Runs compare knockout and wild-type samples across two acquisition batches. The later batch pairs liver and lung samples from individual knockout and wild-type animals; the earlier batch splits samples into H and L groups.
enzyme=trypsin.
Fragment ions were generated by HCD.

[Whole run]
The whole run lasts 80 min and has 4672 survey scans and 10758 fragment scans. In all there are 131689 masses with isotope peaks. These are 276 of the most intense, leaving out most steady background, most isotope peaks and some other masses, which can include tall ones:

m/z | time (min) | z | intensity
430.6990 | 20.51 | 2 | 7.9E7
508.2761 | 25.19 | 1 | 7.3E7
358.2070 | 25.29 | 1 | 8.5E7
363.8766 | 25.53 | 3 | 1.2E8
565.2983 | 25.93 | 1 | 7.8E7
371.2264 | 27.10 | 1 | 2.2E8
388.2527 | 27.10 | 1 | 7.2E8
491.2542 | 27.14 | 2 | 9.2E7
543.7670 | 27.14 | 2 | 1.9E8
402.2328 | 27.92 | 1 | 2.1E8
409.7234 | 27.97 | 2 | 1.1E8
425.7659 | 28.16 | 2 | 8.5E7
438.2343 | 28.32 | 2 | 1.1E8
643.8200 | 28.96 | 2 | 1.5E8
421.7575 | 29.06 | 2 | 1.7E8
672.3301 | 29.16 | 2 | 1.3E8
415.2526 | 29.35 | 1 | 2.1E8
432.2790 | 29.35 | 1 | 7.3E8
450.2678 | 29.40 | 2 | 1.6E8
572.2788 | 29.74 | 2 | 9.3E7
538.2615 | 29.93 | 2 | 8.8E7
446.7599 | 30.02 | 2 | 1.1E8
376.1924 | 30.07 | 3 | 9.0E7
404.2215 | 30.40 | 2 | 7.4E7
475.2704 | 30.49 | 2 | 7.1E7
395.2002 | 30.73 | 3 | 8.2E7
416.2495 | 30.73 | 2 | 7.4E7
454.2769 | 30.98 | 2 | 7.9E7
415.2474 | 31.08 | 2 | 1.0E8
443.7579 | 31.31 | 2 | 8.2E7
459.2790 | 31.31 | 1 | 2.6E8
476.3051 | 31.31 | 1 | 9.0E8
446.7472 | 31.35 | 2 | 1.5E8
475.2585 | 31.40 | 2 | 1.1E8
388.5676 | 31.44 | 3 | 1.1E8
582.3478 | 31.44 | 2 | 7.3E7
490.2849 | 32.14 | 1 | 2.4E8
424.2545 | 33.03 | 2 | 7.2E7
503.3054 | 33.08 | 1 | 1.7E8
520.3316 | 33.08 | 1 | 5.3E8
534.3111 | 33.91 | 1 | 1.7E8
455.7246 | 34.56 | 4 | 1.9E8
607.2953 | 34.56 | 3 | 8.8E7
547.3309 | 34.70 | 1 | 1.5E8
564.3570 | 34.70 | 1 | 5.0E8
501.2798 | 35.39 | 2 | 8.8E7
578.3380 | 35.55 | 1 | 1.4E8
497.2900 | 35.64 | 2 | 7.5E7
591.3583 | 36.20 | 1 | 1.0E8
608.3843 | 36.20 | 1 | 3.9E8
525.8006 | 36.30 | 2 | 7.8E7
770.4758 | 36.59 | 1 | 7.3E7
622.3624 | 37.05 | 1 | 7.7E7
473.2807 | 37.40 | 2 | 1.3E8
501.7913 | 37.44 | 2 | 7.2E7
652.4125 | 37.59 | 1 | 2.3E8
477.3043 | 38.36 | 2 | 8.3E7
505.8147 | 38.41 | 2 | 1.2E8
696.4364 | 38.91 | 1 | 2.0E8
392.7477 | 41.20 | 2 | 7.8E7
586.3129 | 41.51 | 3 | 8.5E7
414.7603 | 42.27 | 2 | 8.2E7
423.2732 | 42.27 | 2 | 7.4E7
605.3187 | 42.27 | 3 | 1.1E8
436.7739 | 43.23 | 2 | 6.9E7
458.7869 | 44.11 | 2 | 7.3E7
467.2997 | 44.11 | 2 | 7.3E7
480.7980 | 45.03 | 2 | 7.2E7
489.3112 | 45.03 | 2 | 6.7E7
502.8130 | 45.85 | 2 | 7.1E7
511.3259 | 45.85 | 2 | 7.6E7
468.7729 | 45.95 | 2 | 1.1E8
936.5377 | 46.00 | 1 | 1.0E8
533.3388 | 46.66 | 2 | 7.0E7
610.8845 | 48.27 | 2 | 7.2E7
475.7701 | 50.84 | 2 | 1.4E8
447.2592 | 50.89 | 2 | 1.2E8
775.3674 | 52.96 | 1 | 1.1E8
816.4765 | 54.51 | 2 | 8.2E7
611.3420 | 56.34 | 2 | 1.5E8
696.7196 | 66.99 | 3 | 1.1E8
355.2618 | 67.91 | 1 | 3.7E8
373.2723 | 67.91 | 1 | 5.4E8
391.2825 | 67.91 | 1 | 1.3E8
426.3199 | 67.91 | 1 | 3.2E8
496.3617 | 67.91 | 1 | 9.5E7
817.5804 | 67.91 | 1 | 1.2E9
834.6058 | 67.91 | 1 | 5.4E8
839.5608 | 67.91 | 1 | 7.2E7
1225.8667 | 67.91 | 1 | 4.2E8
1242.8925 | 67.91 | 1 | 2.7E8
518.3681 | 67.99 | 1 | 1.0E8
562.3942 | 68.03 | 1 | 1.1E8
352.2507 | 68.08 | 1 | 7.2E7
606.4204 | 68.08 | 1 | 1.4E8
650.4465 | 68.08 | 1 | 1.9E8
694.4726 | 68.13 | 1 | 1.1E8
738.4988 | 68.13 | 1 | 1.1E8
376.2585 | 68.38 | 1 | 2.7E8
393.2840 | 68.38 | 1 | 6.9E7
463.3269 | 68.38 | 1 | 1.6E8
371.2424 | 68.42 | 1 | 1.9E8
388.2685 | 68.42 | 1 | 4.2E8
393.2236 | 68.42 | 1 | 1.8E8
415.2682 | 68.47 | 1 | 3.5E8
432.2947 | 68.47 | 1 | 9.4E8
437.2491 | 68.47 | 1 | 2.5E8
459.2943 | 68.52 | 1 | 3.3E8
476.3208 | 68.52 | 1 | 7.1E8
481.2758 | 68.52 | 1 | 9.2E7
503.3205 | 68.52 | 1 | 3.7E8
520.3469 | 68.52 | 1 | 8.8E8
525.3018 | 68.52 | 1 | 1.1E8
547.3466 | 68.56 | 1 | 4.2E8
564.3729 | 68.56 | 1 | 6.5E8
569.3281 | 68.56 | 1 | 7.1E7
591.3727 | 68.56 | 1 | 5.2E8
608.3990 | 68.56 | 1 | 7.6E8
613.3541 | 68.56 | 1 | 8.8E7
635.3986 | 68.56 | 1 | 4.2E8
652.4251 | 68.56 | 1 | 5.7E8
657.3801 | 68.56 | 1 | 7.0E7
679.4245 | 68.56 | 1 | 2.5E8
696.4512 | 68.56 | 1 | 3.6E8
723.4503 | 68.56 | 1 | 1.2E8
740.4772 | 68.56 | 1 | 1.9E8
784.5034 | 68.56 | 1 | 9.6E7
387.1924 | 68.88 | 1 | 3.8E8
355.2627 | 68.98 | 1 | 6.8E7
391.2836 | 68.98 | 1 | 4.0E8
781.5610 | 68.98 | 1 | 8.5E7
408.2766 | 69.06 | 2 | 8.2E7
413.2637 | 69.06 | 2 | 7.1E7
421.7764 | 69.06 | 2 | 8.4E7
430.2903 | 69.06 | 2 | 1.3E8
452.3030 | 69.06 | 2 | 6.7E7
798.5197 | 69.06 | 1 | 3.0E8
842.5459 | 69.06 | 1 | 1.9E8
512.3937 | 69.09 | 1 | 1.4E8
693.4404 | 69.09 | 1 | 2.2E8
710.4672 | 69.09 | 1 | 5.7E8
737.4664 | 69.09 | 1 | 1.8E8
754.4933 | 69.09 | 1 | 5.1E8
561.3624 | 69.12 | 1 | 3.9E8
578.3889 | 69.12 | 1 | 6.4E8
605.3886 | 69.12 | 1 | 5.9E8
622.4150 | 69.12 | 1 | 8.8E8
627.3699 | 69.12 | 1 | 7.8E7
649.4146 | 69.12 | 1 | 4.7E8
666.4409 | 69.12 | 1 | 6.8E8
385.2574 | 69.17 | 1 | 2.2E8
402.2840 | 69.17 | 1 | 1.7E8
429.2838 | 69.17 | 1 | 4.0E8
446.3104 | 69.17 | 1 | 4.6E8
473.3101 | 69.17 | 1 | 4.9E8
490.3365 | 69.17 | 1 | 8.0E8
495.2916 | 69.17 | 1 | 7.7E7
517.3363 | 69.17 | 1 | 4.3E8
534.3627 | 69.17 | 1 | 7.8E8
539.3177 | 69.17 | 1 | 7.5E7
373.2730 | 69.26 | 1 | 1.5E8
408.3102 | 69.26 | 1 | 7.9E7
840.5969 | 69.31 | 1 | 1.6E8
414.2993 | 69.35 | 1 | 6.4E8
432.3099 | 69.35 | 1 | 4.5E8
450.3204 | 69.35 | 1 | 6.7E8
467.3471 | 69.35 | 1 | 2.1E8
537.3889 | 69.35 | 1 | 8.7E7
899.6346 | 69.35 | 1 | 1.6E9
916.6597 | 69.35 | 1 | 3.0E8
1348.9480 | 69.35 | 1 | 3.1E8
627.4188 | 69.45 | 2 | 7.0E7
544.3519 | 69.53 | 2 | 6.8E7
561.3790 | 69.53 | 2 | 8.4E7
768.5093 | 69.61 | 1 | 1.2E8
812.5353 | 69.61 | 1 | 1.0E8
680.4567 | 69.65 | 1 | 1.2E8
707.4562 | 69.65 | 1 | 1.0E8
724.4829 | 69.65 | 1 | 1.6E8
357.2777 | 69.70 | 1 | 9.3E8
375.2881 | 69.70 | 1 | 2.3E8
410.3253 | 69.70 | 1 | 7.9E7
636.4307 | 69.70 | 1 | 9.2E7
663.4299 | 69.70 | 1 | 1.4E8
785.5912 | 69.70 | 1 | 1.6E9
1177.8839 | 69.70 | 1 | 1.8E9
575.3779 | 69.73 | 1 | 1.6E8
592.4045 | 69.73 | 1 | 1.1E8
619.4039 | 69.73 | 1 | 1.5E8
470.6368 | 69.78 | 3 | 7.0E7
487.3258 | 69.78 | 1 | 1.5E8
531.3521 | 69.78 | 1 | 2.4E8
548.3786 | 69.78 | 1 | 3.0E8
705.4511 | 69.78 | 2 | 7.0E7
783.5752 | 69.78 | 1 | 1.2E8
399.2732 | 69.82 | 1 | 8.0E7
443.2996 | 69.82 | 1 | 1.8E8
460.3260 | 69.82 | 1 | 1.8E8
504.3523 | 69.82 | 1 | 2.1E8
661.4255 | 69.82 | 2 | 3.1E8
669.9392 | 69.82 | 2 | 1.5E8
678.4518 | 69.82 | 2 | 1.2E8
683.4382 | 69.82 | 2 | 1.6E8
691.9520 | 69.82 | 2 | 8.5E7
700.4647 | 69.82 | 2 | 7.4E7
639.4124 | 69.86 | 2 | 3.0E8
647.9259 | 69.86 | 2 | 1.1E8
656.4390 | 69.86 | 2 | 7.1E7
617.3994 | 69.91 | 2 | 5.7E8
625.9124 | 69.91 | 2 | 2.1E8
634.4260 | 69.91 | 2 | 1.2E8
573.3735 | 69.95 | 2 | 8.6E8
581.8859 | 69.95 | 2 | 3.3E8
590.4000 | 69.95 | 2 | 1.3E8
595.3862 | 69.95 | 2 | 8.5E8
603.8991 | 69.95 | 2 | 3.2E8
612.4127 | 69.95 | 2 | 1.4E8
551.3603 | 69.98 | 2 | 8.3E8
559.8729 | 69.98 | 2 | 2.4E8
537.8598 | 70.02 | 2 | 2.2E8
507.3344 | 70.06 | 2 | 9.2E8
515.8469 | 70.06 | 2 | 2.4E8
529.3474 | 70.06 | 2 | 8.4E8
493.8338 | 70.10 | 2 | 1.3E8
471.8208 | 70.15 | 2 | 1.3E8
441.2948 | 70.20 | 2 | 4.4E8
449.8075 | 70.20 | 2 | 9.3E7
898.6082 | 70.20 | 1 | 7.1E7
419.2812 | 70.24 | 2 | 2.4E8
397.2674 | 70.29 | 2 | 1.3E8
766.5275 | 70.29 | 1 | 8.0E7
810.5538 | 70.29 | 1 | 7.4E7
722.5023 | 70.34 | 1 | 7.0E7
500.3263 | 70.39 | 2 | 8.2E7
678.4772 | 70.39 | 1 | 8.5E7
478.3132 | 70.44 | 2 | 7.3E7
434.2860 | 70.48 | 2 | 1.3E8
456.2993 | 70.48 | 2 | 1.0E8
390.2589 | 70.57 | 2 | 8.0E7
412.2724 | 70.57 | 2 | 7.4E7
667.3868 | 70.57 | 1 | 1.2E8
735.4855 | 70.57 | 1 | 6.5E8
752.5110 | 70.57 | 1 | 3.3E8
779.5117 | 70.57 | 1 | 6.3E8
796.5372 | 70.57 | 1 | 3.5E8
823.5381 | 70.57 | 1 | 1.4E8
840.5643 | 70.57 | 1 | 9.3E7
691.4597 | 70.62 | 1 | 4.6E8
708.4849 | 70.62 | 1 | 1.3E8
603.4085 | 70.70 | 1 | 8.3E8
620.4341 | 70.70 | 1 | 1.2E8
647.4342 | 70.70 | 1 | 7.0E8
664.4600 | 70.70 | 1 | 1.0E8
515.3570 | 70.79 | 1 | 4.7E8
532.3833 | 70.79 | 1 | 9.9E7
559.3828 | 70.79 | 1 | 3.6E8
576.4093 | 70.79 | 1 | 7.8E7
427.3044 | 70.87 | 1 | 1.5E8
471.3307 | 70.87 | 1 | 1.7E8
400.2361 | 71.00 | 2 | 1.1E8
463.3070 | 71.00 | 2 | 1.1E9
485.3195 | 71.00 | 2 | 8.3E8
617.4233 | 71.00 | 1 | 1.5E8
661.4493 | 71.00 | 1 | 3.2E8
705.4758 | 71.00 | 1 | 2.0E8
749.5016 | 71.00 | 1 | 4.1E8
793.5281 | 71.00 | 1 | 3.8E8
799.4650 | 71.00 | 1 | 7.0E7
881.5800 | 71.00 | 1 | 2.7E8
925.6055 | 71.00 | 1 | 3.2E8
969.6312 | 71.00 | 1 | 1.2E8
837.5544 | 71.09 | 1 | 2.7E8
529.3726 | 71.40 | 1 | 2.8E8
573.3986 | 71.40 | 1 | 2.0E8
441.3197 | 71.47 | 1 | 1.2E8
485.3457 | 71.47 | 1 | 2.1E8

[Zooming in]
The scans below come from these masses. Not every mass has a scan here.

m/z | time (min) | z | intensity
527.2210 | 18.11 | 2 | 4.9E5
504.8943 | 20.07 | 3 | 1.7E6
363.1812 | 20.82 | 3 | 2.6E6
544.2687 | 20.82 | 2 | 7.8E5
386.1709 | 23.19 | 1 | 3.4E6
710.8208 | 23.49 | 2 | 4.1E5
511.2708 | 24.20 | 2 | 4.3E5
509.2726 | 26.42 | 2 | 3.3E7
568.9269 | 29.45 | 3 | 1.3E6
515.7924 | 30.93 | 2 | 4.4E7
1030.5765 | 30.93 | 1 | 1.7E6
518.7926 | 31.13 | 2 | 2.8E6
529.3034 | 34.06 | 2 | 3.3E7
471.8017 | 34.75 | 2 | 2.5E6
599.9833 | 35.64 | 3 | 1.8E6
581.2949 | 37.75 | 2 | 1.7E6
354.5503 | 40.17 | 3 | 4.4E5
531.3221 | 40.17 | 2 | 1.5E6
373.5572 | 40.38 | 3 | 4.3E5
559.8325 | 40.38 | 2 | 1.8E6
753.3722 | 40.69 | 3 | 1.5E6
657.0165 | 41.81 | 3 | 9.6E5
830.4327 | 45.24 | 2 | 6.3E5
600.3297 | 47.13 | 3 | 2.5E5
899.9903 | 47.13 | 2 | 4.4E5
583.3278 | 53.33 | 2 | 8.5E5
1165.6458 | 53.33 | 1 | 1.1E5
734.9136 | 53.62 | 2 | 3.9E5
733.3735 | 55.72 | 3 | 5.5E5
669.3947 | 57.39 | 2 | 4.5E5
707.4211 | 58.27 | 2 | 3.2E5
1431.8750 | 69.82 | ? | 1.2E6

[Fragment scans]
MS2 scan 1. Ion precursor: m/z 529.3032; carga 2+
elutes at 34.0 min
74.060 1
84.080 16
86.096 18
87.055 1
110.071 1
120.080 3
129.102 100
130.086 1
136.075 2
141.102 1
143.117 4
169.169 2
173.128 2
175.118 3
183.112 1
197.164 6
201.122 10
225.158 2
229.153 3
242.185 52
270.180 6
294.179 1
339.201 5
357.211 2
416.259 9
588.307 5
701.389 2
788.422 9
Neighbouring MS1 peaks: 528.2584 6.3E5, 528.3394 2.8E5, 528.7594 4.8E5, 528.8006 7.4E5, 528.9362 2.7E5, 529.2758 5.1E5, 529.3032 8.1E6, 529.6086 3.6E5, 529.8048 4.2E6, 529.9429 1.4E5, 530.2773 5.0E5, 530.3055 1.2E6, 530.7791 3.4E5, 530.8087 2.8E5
Interpreted peaks: 86.10 -> L/I immonium, 129.10 -> a(1), 173.13 -> int LS-CO, 175.12 -> y(1), 183.11 -> int LS-H2O, 201.12 -> int LS, 242.19 -> a(2), 270.18 -> b(2), 339.20 -> b(3)-H2O, 357.21 -> b(3), 416.26 -> y(4), 588.31 -> y(6), 701.39 -> y(7), 788.42 -> y(8)
Proposed peptides:
1) (cam)-VLSIGDGIAR 75%

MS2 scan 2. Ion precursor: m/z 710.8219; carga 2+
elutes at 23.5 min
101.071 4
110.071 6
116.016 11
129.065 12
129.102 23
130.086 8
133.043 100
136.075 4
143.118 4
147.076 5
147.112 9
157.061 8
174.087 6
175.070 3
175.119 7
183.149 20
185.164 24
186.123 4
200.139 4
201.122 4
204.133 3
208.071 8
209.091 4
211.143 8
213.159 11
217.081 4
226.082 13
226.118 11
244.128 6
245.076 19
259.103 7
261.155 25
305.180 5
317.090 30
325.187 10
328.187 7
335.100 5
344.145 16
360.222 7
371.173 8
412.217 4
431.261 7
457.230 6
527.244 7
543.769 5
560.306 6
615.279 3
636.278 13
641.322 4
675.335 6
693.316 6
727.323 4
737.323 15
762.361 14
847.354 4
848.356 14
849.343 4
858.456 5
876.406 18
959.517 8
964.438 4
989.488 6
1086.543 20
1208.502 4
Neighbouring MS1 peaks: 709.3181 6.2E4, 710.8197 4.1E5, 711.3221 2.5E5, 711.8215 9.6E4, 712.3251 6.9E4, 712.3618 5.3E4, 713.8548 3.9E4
Interpreted peaks: 129.10 -> y(1)-H2O, 130.09 -> y(1)-NH3, 133.04 -> C(cam) immonium, 147.08 -> a(2), 147.11 -> y(1), 157.06 -> b(2)-H2O, 175.07 -> b(2), 244.13 -> y(2)-NH3, 261.16 -> y(2), 317.09 -> b(3)-H2O, 325.19 -> int PLN, 335.10 -> b(3), 360.22 -> y(3), 371.17 -> int C(cam)PL, 412.22 -> int PLNS, 431.26 -> y(4), 527.24 -> int PLNSD, 543.77 -> y(10)^2, 560.31 -> y(5), 615.28 -> y(11)-NH3^2, 675.34 -> y(6), 762.36 -> y(7), 876.41 -> y(8), 989.49 -> y(9), 1086.54 -> y(10)
Proposed peptides:
1) SSC(cam)PLNSDEAVNK 99%

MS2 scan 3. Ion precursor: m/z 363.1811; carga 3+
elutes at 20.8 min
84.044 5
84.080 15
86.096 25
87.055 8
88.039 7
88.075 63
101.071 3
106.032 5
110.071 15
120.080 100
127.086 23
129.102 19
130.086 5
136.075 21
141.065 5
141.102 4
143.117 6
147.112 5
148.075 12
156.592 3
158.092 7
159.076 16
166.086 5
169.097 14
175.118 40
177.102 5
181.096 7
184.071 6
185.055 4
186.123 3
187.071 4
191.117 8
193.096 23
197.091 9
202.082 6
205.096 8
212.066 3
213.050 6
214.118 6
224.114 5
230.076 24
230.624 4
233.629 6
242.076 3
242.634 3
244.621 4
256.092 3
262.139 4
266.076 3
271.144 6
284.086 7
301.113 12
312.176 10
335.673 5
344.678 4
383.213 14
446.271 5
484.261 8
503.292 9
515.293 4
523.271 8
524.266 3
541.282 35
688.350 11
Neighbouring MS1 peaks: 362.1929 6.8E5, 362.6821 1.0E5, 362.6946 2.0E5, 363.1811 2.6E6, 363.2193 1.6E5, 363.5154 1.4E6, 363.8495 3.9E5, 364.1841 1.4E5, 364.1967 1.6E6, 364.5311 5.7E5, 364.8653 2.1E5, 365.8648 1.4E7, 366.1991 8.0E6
Interpreted peaks: 87.06 -> N immonium, 88.04 -> D immonium, 110.07 -> H immonium, 120.08 -> F immonium, 141.07 -> int GT-H2O, 156.59 -> y(2)^2, 158.09 -> y(1)-NH3, 159.08 -> int GT, 175.12 -> y(1), 177.10 -> int FG-CO, 186.12 -> a(2), 187.07 -> int DA, 197.09 -> b(2)-NH3, 202.08 -> int ND-CO, 205.10 -> int FG, 214.12 -> b(2), 230.08 -> int ND, 233.63 -> y(4)-H2O^2, 242.63 -> y(4)^2, 262.14 -> y(5)-H2O^2, 271.14 -> y(5)^2, 301.11 -> int NDA, 312.18 -> y(2), 335.67 -> y(6)-H2O^2, 344.68 -> y(6)^2, 383.21 -> y(3), 484.26 -> y(4), 523.27 -> y(5)-H2O, 541.28 -> y(5), 688.35 -> y(6)
Proposed peptides:
1) VNDAFGTAHR 99%

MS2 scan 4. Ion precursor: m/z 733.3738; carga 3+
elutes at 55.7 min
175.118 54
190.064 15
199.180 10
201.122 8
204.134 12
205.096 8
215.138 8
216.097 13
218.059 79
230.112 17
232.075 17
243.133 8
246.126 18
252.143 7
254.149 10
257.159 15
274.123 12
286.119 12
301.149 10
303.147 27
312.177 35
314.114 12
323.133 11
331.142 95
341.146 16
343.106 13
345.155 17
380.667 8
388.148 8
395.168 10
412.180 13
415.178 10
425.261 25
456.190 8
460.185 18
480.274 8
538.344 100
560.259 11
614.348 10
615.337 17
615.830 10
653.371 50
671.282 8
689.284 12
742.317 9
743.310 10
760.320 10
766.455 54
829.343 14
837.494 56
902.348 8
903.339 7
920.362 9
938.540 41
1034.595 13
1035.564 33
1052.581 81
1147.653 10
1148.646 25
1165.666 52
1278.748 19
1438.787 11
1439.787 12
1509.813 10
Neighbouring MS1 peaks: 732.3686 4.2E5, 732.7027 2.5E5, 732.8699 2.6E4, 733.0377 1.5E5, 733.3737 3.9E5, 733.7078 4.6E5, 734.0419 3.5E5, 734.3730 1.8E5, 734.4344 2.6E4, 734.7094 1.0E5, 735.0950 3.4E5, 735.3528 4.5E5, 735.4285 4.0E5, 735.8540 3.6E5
Interpreted peaks: 175.12 -> y(1), 190.06 -> a(2), 215.14 -> int IE-CO, 216.10 -> int NT, 218.06 -> b(2), 230.11 -> int TQ, 232.08 -> int AC(cam), 243.13 -> int IE, 246.13 -> int C(cam)I-CO, 274.12 -> int C(cam)I, 301.15 -> int TQA, 303.15 -> a(3), 312.18 -> y(2), 331.14 -> b(3), 345.16 -> int AC(cam)I, 425.26 -> y(3), 460.19 -> b(4), 538.34 -> y(4), 653.37 -> y(5), 671.28 -> b(6)-H2O, 689.28 -> b(6), 742.32 -> b(7)-H2O, 760.32 -> b(7), 766.46 -> y(6), 837.49 -> y(7), 902.35 -> b(8)-H2O, 920.36 -> b(8), 938.54 -> y(8), 1035.56 -> y(9)-NH3, 1052.58 -> y(9), 1147.65 -> y(10)-H2O, 1148.65 -> y(10)-NH3, 1165.67 -> y(10), 1278.75 -> y(11), 1438.79 -> y(12), 1439.79 -> y(12) 13C, 1509.81 -> y(13)
Proposed peptides:
1) C(cam)GIETQAC(cam)ILNTALDLLHR 99%

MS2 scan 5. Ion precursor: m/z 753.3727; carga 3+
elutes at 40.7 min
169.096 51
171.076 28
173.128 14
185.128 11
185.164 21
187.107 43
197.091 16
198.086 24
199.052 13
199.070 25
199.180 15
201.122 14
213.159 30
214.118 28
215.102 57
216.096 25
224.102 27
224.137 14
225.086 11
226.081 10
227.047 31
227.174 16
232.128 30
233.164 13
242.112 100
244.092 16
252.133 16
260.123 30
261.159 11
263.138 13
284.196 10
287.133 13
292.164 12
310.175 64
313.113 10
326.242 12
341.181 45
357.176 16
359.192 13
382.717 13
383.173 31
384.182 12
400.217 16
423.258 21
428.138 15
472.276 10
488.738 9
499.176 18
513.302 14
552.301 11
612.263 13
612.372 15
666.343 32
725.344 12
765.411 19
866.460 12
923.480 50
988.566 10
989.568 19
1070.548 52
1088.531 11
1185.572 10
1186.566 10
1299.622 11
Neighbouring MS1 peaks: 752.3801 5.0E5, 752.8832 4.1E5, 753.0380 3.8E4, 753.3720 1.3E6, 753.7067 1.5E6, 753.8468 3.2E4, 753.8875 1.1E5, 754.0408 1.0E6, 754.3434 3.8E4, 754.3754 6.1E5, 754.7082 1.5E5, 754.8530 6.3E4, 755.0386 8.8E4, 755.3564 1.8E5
Interpreted peaks: nothing assigned
Proposed peptides: no reliable match

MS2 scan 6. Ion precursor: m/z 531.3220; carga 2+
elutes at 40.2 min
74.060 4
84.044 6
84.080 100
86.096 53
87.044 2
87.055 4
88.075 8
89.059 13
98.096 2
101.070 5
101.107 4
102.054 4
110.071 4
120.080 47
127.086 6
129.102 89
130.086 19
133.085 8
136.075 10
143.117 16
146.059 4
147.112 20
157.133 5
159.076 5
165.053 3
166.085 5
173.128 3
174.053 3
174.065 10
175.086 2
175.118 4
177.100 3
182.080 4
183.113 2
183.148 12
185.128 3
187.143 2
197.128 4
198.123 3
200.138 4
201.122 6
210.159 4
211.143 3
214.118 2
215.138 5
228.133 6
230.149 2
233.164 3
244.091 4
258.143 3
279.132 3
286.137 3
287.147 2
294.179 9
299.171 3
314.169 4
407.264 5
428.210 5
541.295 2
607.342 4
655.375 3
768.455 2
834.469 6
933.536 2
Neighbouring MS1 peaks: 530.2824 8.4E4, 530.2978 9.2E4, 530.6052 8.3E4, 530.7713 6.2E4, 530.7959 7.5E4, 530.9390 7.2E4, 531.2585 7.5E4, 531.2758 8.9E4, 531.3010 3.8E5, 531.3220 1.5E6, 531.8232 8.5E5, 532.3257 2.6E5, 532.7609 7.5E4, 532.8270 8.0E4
Interpreted peaks: 84.04 -> E-H2O immonium, 84.08 -> K-NH3 immonium, 86.10 -> L/I immonium, 87.06 -> N immonium, 101.11 -> a(1), 102.05 -> E immonium, 120.08 -> F immonium, 129.10 -> y(1)-H2O, 130.09 -> y(1)-NH3, 147.11 -> y(1), 210.16 -> b(2)-H2O, 211.14 -> b(2)-NH3, 294.18 -> y(2), 299.17 -> int NLA, 314.17 -> int LAE, 407.26 -> y(3), 428.21 -> int NLAE, 607.34 -> y(5), 655.38 -> b(6), 768.46 -> b(7), 834.47 -> y(7), 933.54 -> y(8)
Proposed peptides:
1) KVNLAELFK 99%

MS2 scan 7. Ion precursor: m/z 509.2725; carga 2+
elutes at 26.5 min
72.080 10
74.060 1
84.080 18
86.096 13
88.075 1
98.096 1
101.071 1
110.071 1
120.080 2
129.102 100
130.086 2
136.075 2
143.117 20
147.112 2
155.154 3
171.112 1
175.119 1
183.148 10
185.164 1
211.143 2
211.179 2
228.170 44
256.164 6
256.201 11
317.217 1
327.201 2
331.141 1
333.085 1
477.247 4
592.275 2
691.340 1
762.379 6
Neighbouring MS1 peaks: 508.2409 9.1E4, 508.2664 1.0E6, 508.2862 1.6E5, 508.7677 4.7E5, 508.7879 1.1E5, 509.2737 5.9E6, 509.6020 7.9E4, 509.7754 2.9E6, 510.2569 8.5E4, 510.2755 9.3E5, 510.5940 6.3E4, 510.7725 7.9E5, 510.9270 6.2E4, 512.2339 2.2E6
Interpreted peaks: 72.08 -> V immonium, 84.08 -> K-NH3 immonium, 86.10 -> L/I immonium, 129.10 -> a(1), 130.09 -> y(1)-NH3, 143.12 -> int VA-CO, 147.11 -> y(1), 171.11 -> int VA, 228.17 -> a(2), 256.16 -> b(2), 317.22 -> y(3), 327.20 -> b(3), 331.14 -> int C(cam)GI, 333.09 -> int DC(cam)G, 477.25 -> y(4), 592.28 -> y(5), 691.34 -> y(6), 762.38 -> y(7)
Proposed peptides:
1) (cam)-VVAVDC(cam)GIK 75%

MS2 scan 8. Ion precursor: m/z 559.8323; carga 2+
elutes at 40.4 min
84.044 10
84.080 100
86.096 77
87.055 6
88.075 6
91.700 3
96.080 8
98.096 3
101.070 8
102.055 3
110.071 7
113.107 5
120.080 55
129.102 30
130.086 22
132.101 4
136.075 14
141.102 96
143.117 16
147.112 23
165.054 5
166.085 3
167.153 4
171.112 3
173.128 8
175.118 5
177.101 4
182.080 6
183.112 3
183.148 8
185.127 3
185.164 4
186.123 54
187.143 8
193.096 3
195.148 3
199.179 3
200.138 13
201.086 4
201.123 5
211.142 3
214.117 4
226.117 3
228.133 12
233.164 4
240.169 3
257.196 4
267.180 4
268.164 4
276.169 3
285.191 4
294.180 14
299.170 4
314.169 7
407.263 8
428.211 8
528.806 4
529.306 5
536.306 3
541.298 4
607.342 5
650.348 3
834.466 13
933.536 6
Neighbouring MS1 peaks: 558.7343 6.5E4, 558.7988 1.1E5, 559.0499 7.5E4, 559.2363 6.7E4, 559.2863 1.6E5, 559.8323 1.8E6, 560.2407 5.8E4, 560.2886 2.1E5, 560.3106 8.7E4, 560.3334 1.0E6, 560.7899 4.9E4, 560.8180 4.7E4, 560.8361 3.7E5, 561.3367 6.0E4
Compared with scan 6, this peptide measures about 57.02 Da heavier. The peaks in common include that scan's y(1), y(2), y(3), y(5), y(7) and y(8).
Interpreted peaks: 84.04 -> E-H2O immonium, 84.08 -> K-NH3 immonium, 86.10 -> L/I immonium, 87.06 -> N immonium, 102.06 -> E immonium, 120.08 -> F immonium, 129.10 -> y(1)-H2O, 130.09 -> y(1)-NH3, 147.11 -> y(1), 186.12 -> b(1), 257.20 -> a(2), 267.18 -> b(2)-H2O, 268.16 -> b(2)-NH3, 276.17 -> y(2)-H2O, 285.19 -> b(2), 294.18 -> y(2), 299.17 -> int NLA, 314.17 -> int LAE, 407.26 -> y(3), 428.21 -> int NLAE, 536.31 -> y(4), 607.34 -> y(5), 834.47 -> y(7), 933.54 -> y(8)
Proposed peptides:
1) (cam)-KVNLAELFK 85%
2) K(cam)VNLAELFK 5%
Too few site-determining ions to place the modification firmly.

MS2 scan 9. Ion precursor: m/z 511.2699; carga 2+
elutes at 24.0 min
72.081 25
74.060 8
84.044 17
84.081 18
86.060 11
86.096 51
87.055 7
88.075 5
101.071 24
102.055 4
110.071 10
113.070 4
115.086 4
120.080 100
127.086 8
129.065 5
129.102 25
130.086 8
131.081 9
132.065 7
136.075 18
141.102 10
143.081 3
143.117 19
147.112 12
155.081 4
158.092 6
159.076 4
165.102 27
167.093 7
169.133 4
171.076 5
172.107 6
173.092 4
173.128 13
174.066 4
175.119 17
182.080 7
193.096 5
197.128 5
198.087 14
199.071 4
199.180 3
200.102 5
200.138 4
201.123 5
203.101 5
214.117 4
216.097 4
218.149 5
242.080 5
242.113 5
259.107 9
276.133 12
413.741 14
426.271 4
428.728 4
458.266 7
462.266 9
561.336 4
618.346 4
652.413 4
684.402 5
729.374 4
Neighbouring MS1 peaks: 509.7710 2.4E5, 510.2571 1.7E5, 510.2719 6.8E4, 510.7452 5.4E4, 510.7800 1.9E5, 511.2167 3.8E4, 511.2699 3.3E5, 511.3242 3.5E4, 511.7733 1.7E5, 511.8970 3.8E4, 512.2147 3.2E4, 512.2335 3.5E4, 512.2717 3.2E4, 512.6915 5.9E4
Interpreted peaks: 84.04 -> E-H2O immonium, 84.08 -> K-NH3 immonium, 86.10 -> L/I immonium, 101.07 -> Q immonium, 102.06 -> E immonium, 120.08 -> F immonium, 129.10 -> y(1)-H2O, 130.09 -> y(1)-NH3, 147.11 -> y(1), 200.14 -> y(2)-H2O, 201.12 -> y(2)-NH3, 218.15 -> y(2), 259.11 -> b(2)-NH3, 276.13 -> b(2), 428.73 -> y(8)-H2O^2, 618.35 -> y(6), 729.37 -> y(7)-NH3
Proposed peptides:
1) FQQASELAK 70%

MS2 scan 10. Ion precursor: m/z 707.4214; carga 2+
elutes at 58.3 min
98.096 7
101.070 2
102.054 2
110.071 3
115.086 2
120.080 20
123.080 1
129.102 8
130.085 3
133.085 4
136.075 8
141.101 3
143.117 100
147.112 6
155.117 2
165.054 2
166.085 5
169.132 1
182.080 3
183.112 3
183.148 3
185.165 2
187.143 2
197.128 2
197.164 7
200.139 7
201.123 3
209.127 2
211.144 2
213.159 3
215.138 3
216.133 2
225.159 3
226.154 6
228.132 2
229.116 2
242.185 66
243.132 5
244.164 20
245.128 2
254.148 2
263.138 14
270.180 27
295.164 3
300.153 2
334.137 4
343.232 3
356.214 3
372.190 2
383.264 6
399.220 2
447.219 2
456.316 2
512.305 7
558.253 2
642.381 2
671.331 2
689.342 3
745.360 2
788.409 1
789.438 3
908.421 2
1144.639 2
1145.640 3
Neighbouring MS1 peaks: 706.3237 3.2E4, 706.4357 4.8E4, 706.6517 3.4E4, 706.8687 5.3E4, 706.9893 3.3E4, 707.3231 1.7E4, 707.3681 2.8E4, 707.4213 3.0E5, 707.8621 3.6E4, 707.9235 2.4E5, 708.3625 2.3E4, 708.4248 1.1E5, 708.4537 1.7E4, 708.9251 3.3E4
Interpreted peaks: 102.05 -> E immonium, 120.08 -> F immonium, 129.10 -> y(1)-H2O, 130.09 -> y(1)-NH3, 143.12 -> a(1), 147.11 -> y(1), 169.13 -> int VP-CO, 185.17 -> int VL-CO, 197.13 -> int VP, 201.12 -> int DI-CO, 213.16 -> int VL, 215.14 -> int LE-CO, 226.15 -> y(2)-H2O, 229.12 -> int DI, 242.19 -> a(2), 243.13 -> int LE, 244.16 -> y(2), 270.18 -> b(2), 300.15 -> int ADI, 334.14 -> int FAD, 343.23 -> y(3), 356.21 -> int LEL, 383.26 -> b(3), 399.22 -> int ADIV, 447.22 -> int LFAD, 456.32 -> y(4), 512.31 -> b(4), 642.38 -> y(6), 789.44 -> y(7)
Proposed peptides:
1) (cam)-IVLELFADIVPK 75%

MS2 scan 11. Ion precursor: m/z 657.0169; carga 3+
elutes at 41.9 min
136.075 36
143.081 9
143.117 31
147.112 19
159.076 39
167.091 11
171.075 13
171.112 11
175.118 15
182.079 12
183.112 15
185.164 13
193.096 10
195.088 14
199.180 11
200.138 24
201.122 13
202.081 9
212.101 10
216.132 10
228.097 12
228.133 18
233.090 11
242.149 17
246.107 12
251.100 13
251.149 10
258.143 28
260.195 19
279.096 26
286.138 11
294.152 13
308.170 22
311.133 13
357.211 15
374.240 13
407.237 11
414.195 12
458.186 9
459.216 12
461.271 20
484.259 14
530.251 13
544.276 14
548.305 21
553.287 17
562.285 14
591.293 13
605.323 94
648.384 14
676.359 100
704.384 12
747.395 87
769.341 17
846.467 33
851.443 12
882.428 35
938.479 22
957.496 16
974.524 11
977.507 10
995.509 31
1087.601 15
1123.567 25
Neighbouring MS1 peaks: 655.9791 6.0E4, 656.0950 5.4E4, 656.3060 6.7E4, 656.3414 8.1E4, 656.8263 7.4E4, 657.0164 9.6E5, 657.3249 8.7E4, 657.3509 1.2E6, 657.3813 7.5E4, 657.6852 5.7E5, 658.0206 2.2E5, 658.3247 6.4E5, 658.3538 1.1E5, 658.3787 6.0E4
Interpreted peaks: 143.08 -> int AA, 143.12 -> int VA-CO, 147.11 -> y(1), 159.08 -> b(2), 167.09 -> int GH-CO, 171.11 -> int VA, 195.09 -> int GH, 200.14 -> int QV-CO, 202.08 -> int SN, 228.10 -> b(3)-H2O, 228.13 -> int QV, 242.15 -> int IQ, 246.11 -> b(3), 251.15 -> int HL, 260.20 -> y(2), 286.14 -> int EVG, 294.15 -> int VGH, 308.17 -> int GHL, 357.21 -> y(3)-NH3, 374.24 -> y(3), 407.24 -> int VGHL, 458.19 -> b(5)-H2O, 461.27 -> y(4), 548.31 -> y(5), 553.29 -> b(11)-H2O^2, 562.29 -> b(11)^2, 605.32 -> y(6), 676.36 -> y(7), 747.40 -> y(8), 769.34 -> b(8), 846.47 -> y(9), 882.43 -> b(9), 957.50 -> y(10)-NH3, 974.52 -> y(10), 977.51 -> b(10)-H2O, 995.51 -> b(10), 1087.60 -> y(11), 1123.57 -> b(11)
Proposed peptides:
1) TGSTEVGHLIQVAAGSSNLK 99%

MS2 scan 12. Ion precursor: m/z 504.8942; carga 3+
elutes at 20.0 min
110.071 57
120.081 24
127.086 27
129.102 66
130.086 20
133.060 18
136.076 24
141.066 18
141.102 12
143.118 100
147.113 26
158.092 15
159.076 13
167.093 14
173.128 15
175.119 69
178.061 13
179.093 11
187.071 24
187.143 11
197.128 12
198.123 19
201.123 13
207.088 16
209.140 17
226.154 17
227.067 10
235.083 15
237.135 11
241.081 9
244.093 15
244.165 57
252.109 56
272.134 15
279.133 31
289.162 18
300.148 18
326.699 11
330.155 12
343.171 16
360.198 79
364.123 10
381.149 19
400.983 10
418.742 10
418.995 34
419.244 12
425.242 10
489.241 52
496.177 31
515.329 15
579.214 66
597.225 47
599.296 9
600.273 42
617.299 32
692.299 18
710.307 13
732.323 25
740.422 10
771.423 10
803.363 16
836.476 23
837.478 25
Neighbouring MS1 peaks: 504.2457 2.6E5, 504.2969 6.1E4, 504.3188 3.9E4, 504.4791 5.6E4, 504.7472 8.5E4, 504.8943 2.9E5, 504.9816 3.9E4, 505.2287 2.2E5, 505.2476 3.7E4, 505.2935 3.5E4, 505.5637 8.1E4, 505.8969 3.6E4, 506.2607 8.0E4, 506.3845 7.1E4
Interpreted peaks: 110.07 -> H immonium, 158.09 -> y(1)-NH3, 159.08 -> int AD-CO, 175.12 -> y(1), 187.07 -> int AD, 244.09 -> int DQ, 252.11 -> b(2), 272.13 -> y(2)-NH3, 289.16 -> y(2), 300.15 -> y(5)-H2O^2, 343.17 -> y(3)-NH3, 360.20 -> y(3), 381.15 -> b(3), 489.24 -> y(4), 496.18 -> b(4), 579.21 -> b(5)-H2O, 597.23 -> b(5), 600.27 -> y(5)-NH3, 617.30 -> y(5), 692.30 -> b(6)-H2O, 710.31 -> b(6), 732.32 -> y(6), 803.36 -> y(7)
Proposed peptides:
1) (cam)-GHEDTIADQEANR 70%

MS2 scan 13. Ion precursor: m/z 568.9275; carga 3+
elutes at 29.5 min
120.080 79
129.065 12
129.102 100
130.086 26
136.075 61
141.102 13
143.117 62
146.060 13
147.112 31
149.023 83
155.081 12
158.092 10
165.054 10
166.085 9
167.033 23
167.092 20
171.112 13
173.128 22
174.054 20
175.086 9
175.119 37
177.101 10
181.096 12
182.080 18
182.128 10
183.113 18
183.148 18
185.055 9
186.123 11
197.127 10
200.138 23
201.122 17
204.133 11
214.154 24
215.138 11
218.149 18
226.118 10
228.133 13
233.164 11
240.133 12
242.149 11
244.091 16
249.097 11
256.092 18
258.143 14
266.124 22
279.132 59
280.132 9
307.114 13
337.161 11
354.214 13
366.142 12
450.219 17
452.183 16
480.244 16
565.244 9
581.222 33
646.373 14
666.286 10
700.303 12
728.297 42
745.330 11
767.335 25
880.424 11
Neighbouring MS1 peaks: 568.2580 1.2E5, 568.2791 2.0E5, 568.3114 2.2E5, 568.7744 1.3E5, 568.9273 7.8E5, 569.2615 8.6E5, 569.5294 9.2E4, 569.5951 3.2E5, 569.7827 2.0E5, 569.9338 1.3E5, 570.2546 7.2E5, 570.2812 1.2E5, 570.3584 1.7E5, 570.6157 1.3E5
Interpreted peaks: 120.08 -> F immonium, 129.07 -> b(1), 129.10 -> y(1)-H2O, 130.09 -> y(1)-NH3, 147.11 -> y(1), 258.14 -> y(2)-H2O, 266.12 -> b(2), 337.16 -> b(3), 450.22 -> y(4), 452.18 -> b(4), 480.24 -> y(9)-H2O^2, 565.24 -> y(5), 581.22 -> b(5), 666.29 -> y(6), 700.30 -> a(6), 728.30 -> b(6), 767.34 -> y(7), 880.42 -> y(8)
Proposed peptides:
1) (cam)-AHADEFPLTTDSSEK 75%
2) AH(cam)ADEFPLTTDSSEK 10%
Too few site-determining ions to place the modification firmly.

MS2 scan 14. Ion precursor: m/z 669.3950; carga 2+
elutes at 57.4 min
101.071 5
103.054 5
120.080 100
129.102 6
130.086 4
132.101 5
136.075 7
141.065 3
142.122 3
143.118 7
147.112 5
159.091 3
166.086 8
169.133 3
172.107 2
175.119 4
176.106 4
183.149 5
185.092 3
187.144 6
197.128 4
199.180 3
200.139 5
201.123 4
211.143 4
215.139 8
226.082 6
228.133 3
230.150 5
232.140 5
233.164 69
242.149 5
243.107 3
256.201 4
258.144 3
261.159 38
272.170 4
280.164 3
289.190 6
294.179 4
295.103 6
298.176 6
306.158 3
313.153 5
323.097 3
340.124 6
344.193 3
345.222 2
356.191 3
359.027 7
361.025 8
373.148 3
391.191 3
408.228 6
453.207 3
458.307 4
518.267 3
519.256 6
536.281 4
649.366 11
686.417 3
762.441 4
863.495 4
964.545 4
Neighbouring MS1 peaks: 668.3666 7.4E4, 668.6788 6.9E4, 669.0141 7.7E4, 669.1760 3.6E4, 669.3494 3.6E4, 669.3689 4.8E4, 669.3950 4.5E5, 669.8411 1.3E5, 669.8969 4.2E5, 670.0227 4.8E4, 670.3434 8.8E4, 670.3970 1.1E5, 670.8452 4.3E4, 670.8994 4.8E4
Interpreted peaks: 101.07 -> Q immonium, 120.08 -> F immonium, 129.10 -> y(1)-H2O, 130.09 -> y(1)-NH3, 147.11 -> y(1), 187.14 -> int LT-CO, 197.13 -> int LT-H2O, 215.14 -> int LT, 233.16 -> a(2), 242.15 -> int LQ, 243.11 -> int QN, 261.16 -> b(2), 294.18 -> y(2), 356.19 -> int LQN, 391.19 -> y(3)-NH3, 408.23 -> y(3), 518.27 -> y(4)-H2O, 519.26 -> y(4)-NH3, 536.28 -> y(4), 649.37 -> y(5), 762.44 -> y(6), 863.50 -> y(7), 964.55 -> y(8)
Proposed peptides:
1) LFLTTILQNFK 99%

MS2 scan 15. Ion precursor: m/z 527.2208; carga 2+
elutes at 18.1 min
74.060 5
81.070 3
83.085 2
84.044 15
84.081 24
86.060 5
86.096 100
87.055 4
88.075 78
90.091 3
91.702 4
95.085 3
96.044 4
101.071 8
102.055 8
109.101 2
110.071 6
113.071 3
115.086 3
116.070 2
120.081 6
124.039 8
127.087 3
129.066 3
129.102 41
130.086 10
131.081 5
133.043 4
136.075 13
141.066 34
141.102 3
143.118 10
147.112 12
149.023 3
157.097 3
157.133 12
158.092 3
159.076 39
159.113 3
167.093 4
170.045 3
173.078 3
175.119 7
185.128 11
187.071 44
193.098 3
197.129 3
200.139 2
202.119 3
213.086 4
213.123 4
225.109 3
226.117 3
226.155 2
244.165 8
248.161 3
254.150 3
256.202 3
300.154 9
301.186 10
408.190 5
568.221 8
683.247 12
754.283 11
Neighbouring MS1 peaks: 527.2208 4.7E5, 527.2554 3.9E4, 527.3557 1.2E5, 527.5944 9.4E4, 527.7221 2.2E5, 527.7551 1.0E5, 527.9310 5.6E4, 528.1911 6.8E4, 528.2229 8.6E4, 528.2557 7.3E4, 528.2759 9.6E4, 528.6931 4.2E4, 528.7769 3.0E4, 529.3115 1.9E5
Interpreted peaks: 74.06 -> T immonium, 84.04 -> E-H2O immonium, 84.08 -> K-NH3 immonium, 86.10 -> L/I immonium, 102.06 -> E immonium, 129.10 -> y(1)-H2O, 130.09 -> y(1)-NH3, 133.04 -> C(cam) immonium, 147.11 -> y(1), 159.08 -> a(2), 187.07 -> b(2), 248.16 -> y(2), 300.15 -> b(3), 408.19 -> y(3), 568.22 -> y(4), 683.25 -> y(5), 754.28 -> y(6)
Proposed peptides:
1) GELADC(cam)C(cam)TK 99%

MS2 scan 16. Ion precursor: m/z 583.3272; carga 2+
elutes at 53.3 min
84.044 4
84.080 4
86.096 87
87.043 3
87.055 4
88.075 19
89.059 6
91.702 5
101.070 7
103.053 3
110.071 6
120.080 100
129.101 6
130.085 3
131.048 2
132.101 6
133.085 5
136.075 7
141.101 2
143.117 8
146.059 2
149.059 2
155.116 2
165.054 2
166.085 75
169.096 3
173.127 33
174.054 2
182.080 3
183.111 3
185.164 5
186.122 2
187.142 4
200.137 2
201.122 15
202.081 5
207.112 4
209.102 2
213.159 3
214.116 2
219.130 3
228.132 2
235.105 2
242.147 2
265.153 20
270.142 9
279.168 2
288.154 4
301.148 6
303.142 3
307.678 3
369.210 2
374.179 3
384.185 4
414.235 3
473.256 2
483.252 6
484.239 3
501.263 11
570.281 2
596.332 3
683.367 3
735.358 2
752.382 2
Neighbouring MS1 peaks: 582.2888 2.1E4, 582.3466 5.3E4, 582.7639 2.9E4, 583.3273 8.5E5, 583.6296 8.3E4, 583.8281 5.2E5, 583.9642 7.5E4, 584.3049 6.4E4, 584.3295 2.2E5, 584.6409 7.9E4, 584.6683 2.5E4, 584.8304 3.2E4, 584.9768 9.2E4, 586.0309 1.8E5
Interpreted peaks: 86.10 -> L/I immonium, 87.06 -> N immonium, 120.08 -> F immonium, 166.09 -> y(1), 173.13 -> a(2), 183.11 -> b(2)-H2O, 185.16 -> int VI-CO, 186.12 -> int NV-CO, 201.12 -> b(2), 202.08 -> int SN, 213.16 -> int VI, 214.12 -> int NV, 265.15 -> y(2), 270.14 -> b(3)-H2O, 288.15 -> b(3), 301.15 -> int VSN, 384.19 -> b(4)-H2O, 414.24 -> int SNVI, 483.25 -> b(5)-H2O, 484.24 -> b(5)-NH3, 501.26 -> b(5), 596.33 -> b(6)-H2O, 683.37 -> b(7)-H2O
Proposed peptides:
1) TVSNVISSIVF 99%

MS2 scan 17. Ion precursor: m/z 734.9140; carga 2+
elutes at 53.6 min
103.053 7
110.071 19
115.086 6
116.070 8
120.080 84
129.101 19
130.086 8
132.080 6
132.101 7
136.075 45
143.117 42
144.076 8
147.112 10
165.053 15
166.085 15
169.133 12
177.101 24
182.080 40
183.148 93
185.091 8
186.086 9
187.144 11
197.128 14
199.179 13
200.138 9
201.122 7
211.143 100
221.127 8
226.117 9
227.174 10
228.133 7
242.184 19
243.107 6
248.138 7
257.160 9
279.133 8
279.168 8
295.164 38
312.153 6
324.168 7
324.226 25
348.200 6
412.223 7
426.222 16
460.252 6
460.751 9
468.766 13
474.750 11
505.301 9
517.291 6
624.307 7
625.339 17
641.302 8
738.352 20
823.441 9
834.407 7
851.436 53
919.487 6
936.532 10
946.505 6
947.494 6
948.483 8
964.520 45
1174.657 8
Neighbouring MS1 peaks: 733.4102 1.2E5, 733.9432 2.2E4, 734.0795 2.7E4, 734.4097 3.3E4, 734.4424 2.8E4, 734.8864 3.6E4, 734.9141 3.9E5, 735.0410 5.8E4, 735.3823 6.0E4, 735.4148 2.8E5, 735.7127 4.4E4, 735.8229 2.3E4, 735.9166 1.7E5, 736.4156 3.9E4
Interpreted peaks: 110.07 -> H immonium, 120.08 -> F immonium, 136.08 -> Y immonium, 182.08 -> y(1), 183.15 -> a(2), 199.18 -> int LL-CO, 200.14 -> int NI-CO, 211.14 -> b(2), 227.17 -> int LL, 228.13 -> int NI, 295.16 -> y(2), 324.23 -> b(3), 348.20 -> int PLH, 426.22 -> b(7)^2, 505.30 -> y(4), 624.31 -> int PLHFE, 738.35 -> int PLHFEN, 823.44 -> a(7), 834.41 -> b(7)-NH3, 851.44 -> b(7), 946.51 -> b(8)-H2O, 947.49 -> b(8)-NH3, 964.52 -> b(8), 1174.66 -> b(10)
Proposed peptides:
1) IPLHFENIPLLY 99%

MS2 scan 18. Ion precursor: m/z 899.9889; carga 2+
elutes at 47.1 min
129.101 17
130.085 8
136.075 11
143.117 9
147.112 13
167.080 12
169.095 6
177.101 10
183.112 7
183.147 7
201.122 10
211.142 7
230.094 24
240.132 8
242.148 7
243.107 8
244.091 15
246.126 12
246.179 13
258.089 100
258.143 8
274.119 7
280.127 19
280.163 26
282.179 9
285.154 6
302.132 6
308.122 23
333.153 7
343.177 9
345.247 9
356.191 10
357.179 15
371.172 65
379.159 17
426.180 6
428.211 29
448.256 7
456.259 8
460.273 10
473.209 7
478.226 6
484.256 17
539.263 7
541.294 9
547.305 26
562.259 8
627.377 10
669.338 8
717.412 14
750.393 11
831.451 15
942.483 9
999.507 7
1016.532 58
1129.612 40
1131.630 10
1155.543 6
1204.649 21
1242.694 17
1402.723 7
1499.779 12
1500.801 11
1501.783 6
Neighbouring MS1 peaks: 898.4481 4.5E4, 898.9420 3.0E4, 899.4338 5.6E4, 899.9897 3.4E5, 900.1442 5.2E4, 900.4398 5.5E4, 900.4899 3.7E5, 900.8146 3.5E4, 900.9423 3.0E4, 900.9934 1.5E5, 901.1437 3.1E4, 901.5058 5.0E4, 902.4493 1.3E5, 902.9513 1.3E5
Interpreted peaks: 129.10 -> y(1)-H2O, 130.09 -> y(1)-NH3, 147.11 -> y(1), 183.11 -> b(2)-H2O, 201.12 -> b(2), 240.13 -> int GIS-H2O, 246.18 -> y(2), 258.14 -> int GIS, 282.18 -> b(3)-H2O, 285.15 -> int NGI, 302.13 -> int SDV, 345.25 -> y(3), 371.17 -> int PC(cam)I, 460.27 -> y(4), 484.26 -> int PC(cam)IL, 539.26 -> b(5)-H2O, 547.31 -> y(5), 669.34 -> int PC(cam)ILGQ, 717.41 -> y(7), 750.39 -> y(14)^2, 831.45 -> y(8), 942.48 -> y(9)-NH3, 999.51 -> y(10)-NH3, 1016.53 -> y(10), 1129.61 -> y(11), 1242.69 -> y(12), 1402.72 -> y(13), 1499.78 -> y(14)
Proposed peptides:
1) LSVPC(cam)ILGQNGISDVVK 99%

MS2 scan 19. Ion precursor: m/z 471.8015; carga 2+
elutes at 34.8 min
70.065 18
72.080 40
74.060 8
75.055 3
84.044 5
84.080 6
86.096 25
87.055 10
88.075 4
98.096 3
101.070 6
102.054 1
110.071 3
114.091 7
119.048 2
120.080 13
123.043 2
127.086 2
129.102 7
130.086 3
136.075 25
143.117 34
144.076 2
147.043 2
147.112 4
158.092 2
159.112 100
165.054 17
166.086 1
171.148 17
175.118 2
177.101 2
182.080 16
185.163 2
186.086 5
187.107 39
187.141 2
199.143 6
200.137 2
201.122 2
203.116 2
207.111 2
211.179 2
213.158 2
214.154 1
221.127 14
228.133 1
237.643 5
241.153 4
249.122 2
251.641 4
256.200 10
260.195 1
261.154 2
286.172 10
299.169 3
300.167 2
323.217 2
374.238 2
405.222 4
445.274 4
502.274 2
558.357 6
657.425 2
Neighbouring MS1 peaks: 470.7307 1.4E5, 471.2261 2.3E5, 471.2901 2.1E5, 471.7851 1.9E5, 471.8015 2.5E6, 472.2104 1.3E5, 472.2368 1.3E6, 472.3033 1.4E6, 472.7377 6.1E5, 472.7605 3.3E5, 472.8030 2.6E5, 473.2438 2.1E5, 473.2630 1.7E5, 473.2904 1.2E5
Interpreted peaks: 72.08 -> V immonium, 84.08 -> K-NH3 immonium, 86.10 -> L/I immonium, 87.06 -> N immonium, 129.10 -> y(1)-H2O, 130.09 -> y(1)-NH3, 147.11 -> y(1), 158.09 -> int AN-CO, 159.11 -> a(2), 171.15 -> int VV-CO, 185.16 -> int VL-CO, 186.09 -> int AN, 187.11 -> b(2), 199.14 -> int VV, 200.14 -> int NI-CO, 213.16 -> int VL, 228.13 -> int NI, 260.20 -> y(2), 286.17 -> b(3), 299.17 -> int LAN, 374.24 -> y(3), 445.27 -> y(4), 558.36 -> y(5), 657.43 -> y(6)
Proposed peptides:
1) SVVVLANIK 99%

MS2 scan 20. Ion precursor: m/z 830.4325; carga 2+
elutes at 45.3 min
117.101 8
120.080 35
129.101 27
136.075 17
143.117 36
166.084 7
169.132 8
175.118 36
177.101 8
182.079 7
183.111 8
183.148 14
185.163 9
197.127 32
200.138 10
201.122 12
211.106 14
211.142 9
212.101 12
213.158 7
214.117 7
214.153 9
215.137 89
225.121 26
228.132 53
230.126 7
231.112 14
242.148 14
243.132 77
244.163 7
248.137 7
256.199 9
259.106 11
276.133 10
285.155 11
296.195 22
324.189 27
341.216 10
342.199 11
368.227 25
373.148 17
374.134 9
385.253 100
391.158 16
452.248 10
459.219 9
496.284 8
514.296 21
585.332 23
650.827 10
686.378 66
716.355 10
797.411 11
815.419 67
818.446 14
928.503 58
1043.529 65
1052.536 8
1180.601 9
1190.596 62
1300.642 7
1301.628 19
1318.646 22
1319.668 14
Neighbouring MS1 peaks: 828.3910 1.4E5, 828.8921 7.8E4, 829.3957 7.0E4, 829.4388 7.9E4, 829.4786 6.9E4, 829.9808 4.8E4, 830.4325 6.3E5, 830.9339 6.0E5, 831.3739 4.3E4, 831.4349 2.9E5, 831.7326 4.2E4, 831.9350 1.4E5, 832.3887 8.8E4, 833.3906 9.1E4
Interpreted peaks: 120.08 -> F immonium, 175.12 -> y(1), 183.15 -> int PL-CO, 185.16 -> int LV-CO, 200.14 -> int VQ-CO, 211.14 -> int PL, 213.16 -> int LV, 215.14 -> a(2), 225.12 -> b(2)-H2O, 228.13 -> int VQ, 243.13 -> b(2), 248.14 -> int QF-CO, 276.13 -> int QF, 324.19 -> b(3)-H2O, 341.22 -> int LVQ, 342.20 -> b(3), 368.23 -> y(3)-NH3, 385.25 -> y(3), 391.16 -> int QFD, 452.25 -> b(4)-H2O, 496.28 -> y(4)-H2O, 514.30 -> y(4), 585.33 -> y(5), 650.83 -> y(11)-H2O^2, 686.38 -> y(6), 797.41 -> y(7)-H2O, 815.42 -> y(7), 928.50 -> y(8), 1043.53 -> y(9), 1190.60 -> y(10), 1300.64 -> y(11)-H2O, 1301.63 -> y(11)-NH3, 1318.65 -> y(11)
Proposed peptides:
1) ELVQFDIETAEPLR 99%

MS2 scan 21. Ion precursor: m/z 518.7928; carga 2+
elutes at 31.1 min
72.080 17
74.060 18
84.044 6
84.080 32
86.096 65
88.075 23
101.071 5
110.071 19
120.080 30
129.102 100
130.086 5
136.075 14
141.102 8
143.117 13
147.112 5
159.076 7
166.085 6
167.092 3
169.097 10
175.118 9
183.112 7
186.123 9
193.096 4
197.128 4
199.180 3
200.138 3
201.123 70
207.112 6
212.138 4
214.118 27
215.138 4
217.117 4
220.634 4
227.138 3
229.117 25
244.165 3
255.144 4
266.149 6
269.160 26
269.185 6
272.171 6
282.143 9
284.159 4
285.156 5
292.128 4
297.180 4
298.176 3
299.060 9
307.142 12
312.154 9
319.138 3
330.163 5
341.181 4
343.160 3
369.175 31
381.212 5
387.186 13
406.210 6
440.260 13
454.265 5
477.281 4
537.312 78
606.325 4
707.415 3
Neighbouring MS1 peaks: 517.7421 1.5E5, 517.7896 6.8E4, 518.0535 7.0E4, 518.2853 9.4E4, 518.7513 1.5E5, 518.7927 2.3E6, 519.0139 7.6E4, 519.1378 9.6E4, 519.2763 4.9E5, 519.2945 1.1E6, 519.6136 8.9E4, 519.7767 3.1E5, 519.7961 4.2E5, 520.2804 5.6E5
Interpreted peaks: 74.06 -> T immonium, 86.10 -> L/I immonium, 141.10 -> int PA-CO, 159.08 -> int TG, 169.10 -> int PA, 175.12 -> y(1), 197.13 -> int LT-H2O, 201.12 -> a(2), 215.14 -> int LT, 229.12 -> b(2), 255.14 -> y(2)-NH3, 266.15 -> int PPA, 269.16 -> y(5)^2, 272.17 -> y(2), 312.15 -> b(3)-H2O, 330.16 -> b(3), 369.18 -> b(4)-H2O, 387.19 -> b(4), 440.26 -> y(4), 537.31 -> y(5), 707.42 -> y(7)
Proposed peptides:
1) DLTGIPPAPR 99%

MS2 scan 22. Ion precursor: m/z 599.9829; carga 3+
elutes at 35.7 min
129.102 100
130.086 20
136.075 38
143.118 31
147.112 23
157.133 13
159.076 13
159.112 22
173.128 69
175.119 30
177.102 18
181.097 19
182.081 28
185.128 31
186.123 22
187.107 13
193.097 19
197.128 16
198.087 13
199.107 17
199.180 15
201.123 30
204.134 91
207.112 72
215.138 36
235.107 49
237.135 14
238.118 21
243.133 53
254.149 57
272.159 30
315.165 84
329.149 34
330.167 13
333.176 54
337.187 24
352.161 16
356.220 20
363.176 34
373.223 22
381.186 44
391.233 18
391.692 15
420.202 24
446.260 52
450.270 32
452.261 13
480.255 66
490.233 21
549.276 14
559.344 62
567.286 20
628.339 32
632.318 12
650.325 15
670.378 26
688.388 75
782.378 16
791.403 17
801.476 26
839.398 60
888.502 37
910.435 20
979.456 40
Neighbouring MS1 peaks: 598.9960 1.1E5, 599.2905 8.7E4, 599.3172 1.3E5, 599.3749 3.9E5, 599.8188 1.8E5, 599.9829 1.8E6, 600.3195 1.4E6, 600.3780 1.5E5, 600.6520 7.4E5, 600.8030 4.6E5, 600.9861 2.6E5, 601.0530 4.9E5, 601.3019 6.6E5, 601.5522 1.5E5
Interpreted peaks: 129.10 -> a(1), 130.09 -> y(1)-NH3, 147.11 -> y(1), 159.08 -> int TG, 173.13 -> int SL-CO, 186.12 -> y(2)-H2O, 187.11 -> y(2)-NH3, 201.12 -> int SL, 204.13 -> y(2), 215.14 -> int LE-CO, 237.14 -> int HV, 243.13 -> int LE, 254.15 -> int ASL-H2O, 272.16 -> int ASL, 315.17 -> y(3)-H2O, 330.17 -> int SLE, 333.18 -> y(3), 356.22 -> int LEL, 381.19 -> b(3), 391.69 -> b(8)^2, 420.20 -> b(9)^2, 446.26 -> y(4), 452.26 -> a(4), 480.26 -> b(4), 490.23 -> b(11)-H2O^2, 549.28 -> b(5)-H2O, 559.34 -> y(5), 567.29 -> b(5), 650.33 -> b(6)-H2O, 670.38 -> y(6)-H2O, 688.39 -> y(6), 782.38 -> b(8), 801.48 -> y(7), 839.40 -> b(9), 888.50 -> y(8), 910.44 -> b(10), 979.46 -> b(11)-H2O
Proposed peptides:
1) (cam)-VSHVSTGGGASLELLEGK 40%
2) VSH(cam)VSTGGGASLELLEGK 30%
Too few site-determining ions to place the modification firmly.

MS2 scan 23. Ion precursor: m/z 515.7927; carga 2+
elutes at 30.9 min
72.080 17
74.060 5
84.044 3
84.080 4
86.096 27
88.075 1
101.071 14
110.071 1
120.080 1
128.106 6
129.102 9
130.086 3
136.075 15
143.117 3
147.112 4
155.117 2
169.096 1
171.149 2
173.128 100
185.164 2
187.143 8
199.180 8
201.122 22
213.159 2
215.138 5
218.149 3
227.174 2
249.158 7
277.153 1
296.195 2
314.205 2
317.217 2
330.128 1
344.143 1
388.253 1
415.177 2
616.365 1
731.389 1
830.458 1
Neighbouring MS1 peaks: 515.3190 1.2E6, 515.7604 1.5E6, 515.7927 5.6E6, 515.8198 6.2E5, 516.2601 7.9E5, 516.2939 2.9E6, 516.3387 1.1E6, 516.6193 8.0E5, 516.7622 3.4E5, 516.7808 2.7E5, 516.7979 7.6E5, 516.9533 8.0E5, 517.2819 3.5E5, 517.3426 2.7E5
Interpreted peaks: 72.08 -> V immonium, 74.06 -> a(1), 84.08 -> K-NH3 immonium, 86.10 -> L/I immonium, 129.10 -> y(1)-H2O, 130.09 -> y(1)-NH3, 147.11 -> y(1), 173.13 -> a(2), 201.12 -> b(2), 218.15 -> y(2), 317.22 -> y(3), 330.13 -> int VDD, 344.14 -> int DDI, 388.25 -> y(4), 616.37 -> y(6), 731.39 -> y(7), 830.46 -> y(8)
Proposed peptides:
1) TVVDDIAVAK 99%

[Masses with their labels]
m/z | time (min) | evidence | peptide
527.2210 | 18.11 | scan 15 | GELADC(cam)C(cam)TK
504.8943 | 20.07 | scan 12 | (cam)-GHEDTIADQEANR (uncertain)
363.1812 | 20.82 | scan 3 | VNDAFGTAHR
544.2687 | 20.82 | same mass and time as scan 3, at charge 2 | VNDAFGTAHR
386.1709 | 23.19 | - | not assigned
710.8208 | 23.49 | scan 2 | SSC(cam)PLNSDEAVNK
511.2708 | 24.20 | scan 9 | FQQASELAK (uncertain)
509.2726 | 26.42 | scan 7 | (cam)-VVAVDC(cam)GIK (uncertain)
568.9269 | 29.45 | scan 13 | (cam)-AHADEFPLTTDSSEK (site uncertain)
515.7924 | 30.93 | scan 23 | TVVDDIAVAK
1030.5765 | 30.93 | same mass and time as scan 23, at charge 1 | TVVDDIAVAK
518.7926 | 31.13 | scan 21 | DLTGIPPAPR
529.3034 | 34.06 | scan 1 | (cam)-VLSIGDGIAR (uncertain)
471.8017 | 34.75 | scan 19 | SVVVLANIK
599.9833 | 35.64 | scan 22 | (cam)-VSHVSTGGGASLELLEGK (only a guess)
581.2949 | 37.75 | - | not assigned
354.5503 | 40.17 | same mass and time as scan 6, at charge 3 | KVNLAELFK
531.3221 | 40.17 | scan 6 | KVNLAELFK
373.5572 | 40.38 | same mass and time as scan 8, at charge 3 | (cam)-KVNLAELFK (site uncertain)
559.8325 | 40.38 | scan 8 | (cam)-KVNLAELFK (site uncertain)
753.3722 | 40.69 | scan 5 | not assigned
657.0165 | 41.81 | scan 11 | TGSTEVGHLIQVAAGSSNLK
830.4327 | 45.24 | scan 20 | ELVQFDIETAEPLR
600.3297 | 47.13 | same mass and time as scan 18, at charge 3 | LSVPC(cam)ILGQNGISDVVK
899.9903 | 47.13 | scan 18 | LSVPC(cam)ILGQNGISDVVK
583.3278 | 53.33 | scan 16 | TVSNVISSIVF
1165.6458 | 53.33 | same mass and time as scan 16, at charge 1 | TVSNVISSIVF
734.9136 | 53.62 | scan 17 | IPLHFENIPLLY
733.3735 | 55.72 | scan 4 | C(cam)GIETQAC(cam)ILNTALDLLHR
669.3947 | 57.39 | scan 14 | LFLTTILQNFK
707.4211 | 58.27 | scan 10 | (cam)-IVLELFADIVPK (uncertain)
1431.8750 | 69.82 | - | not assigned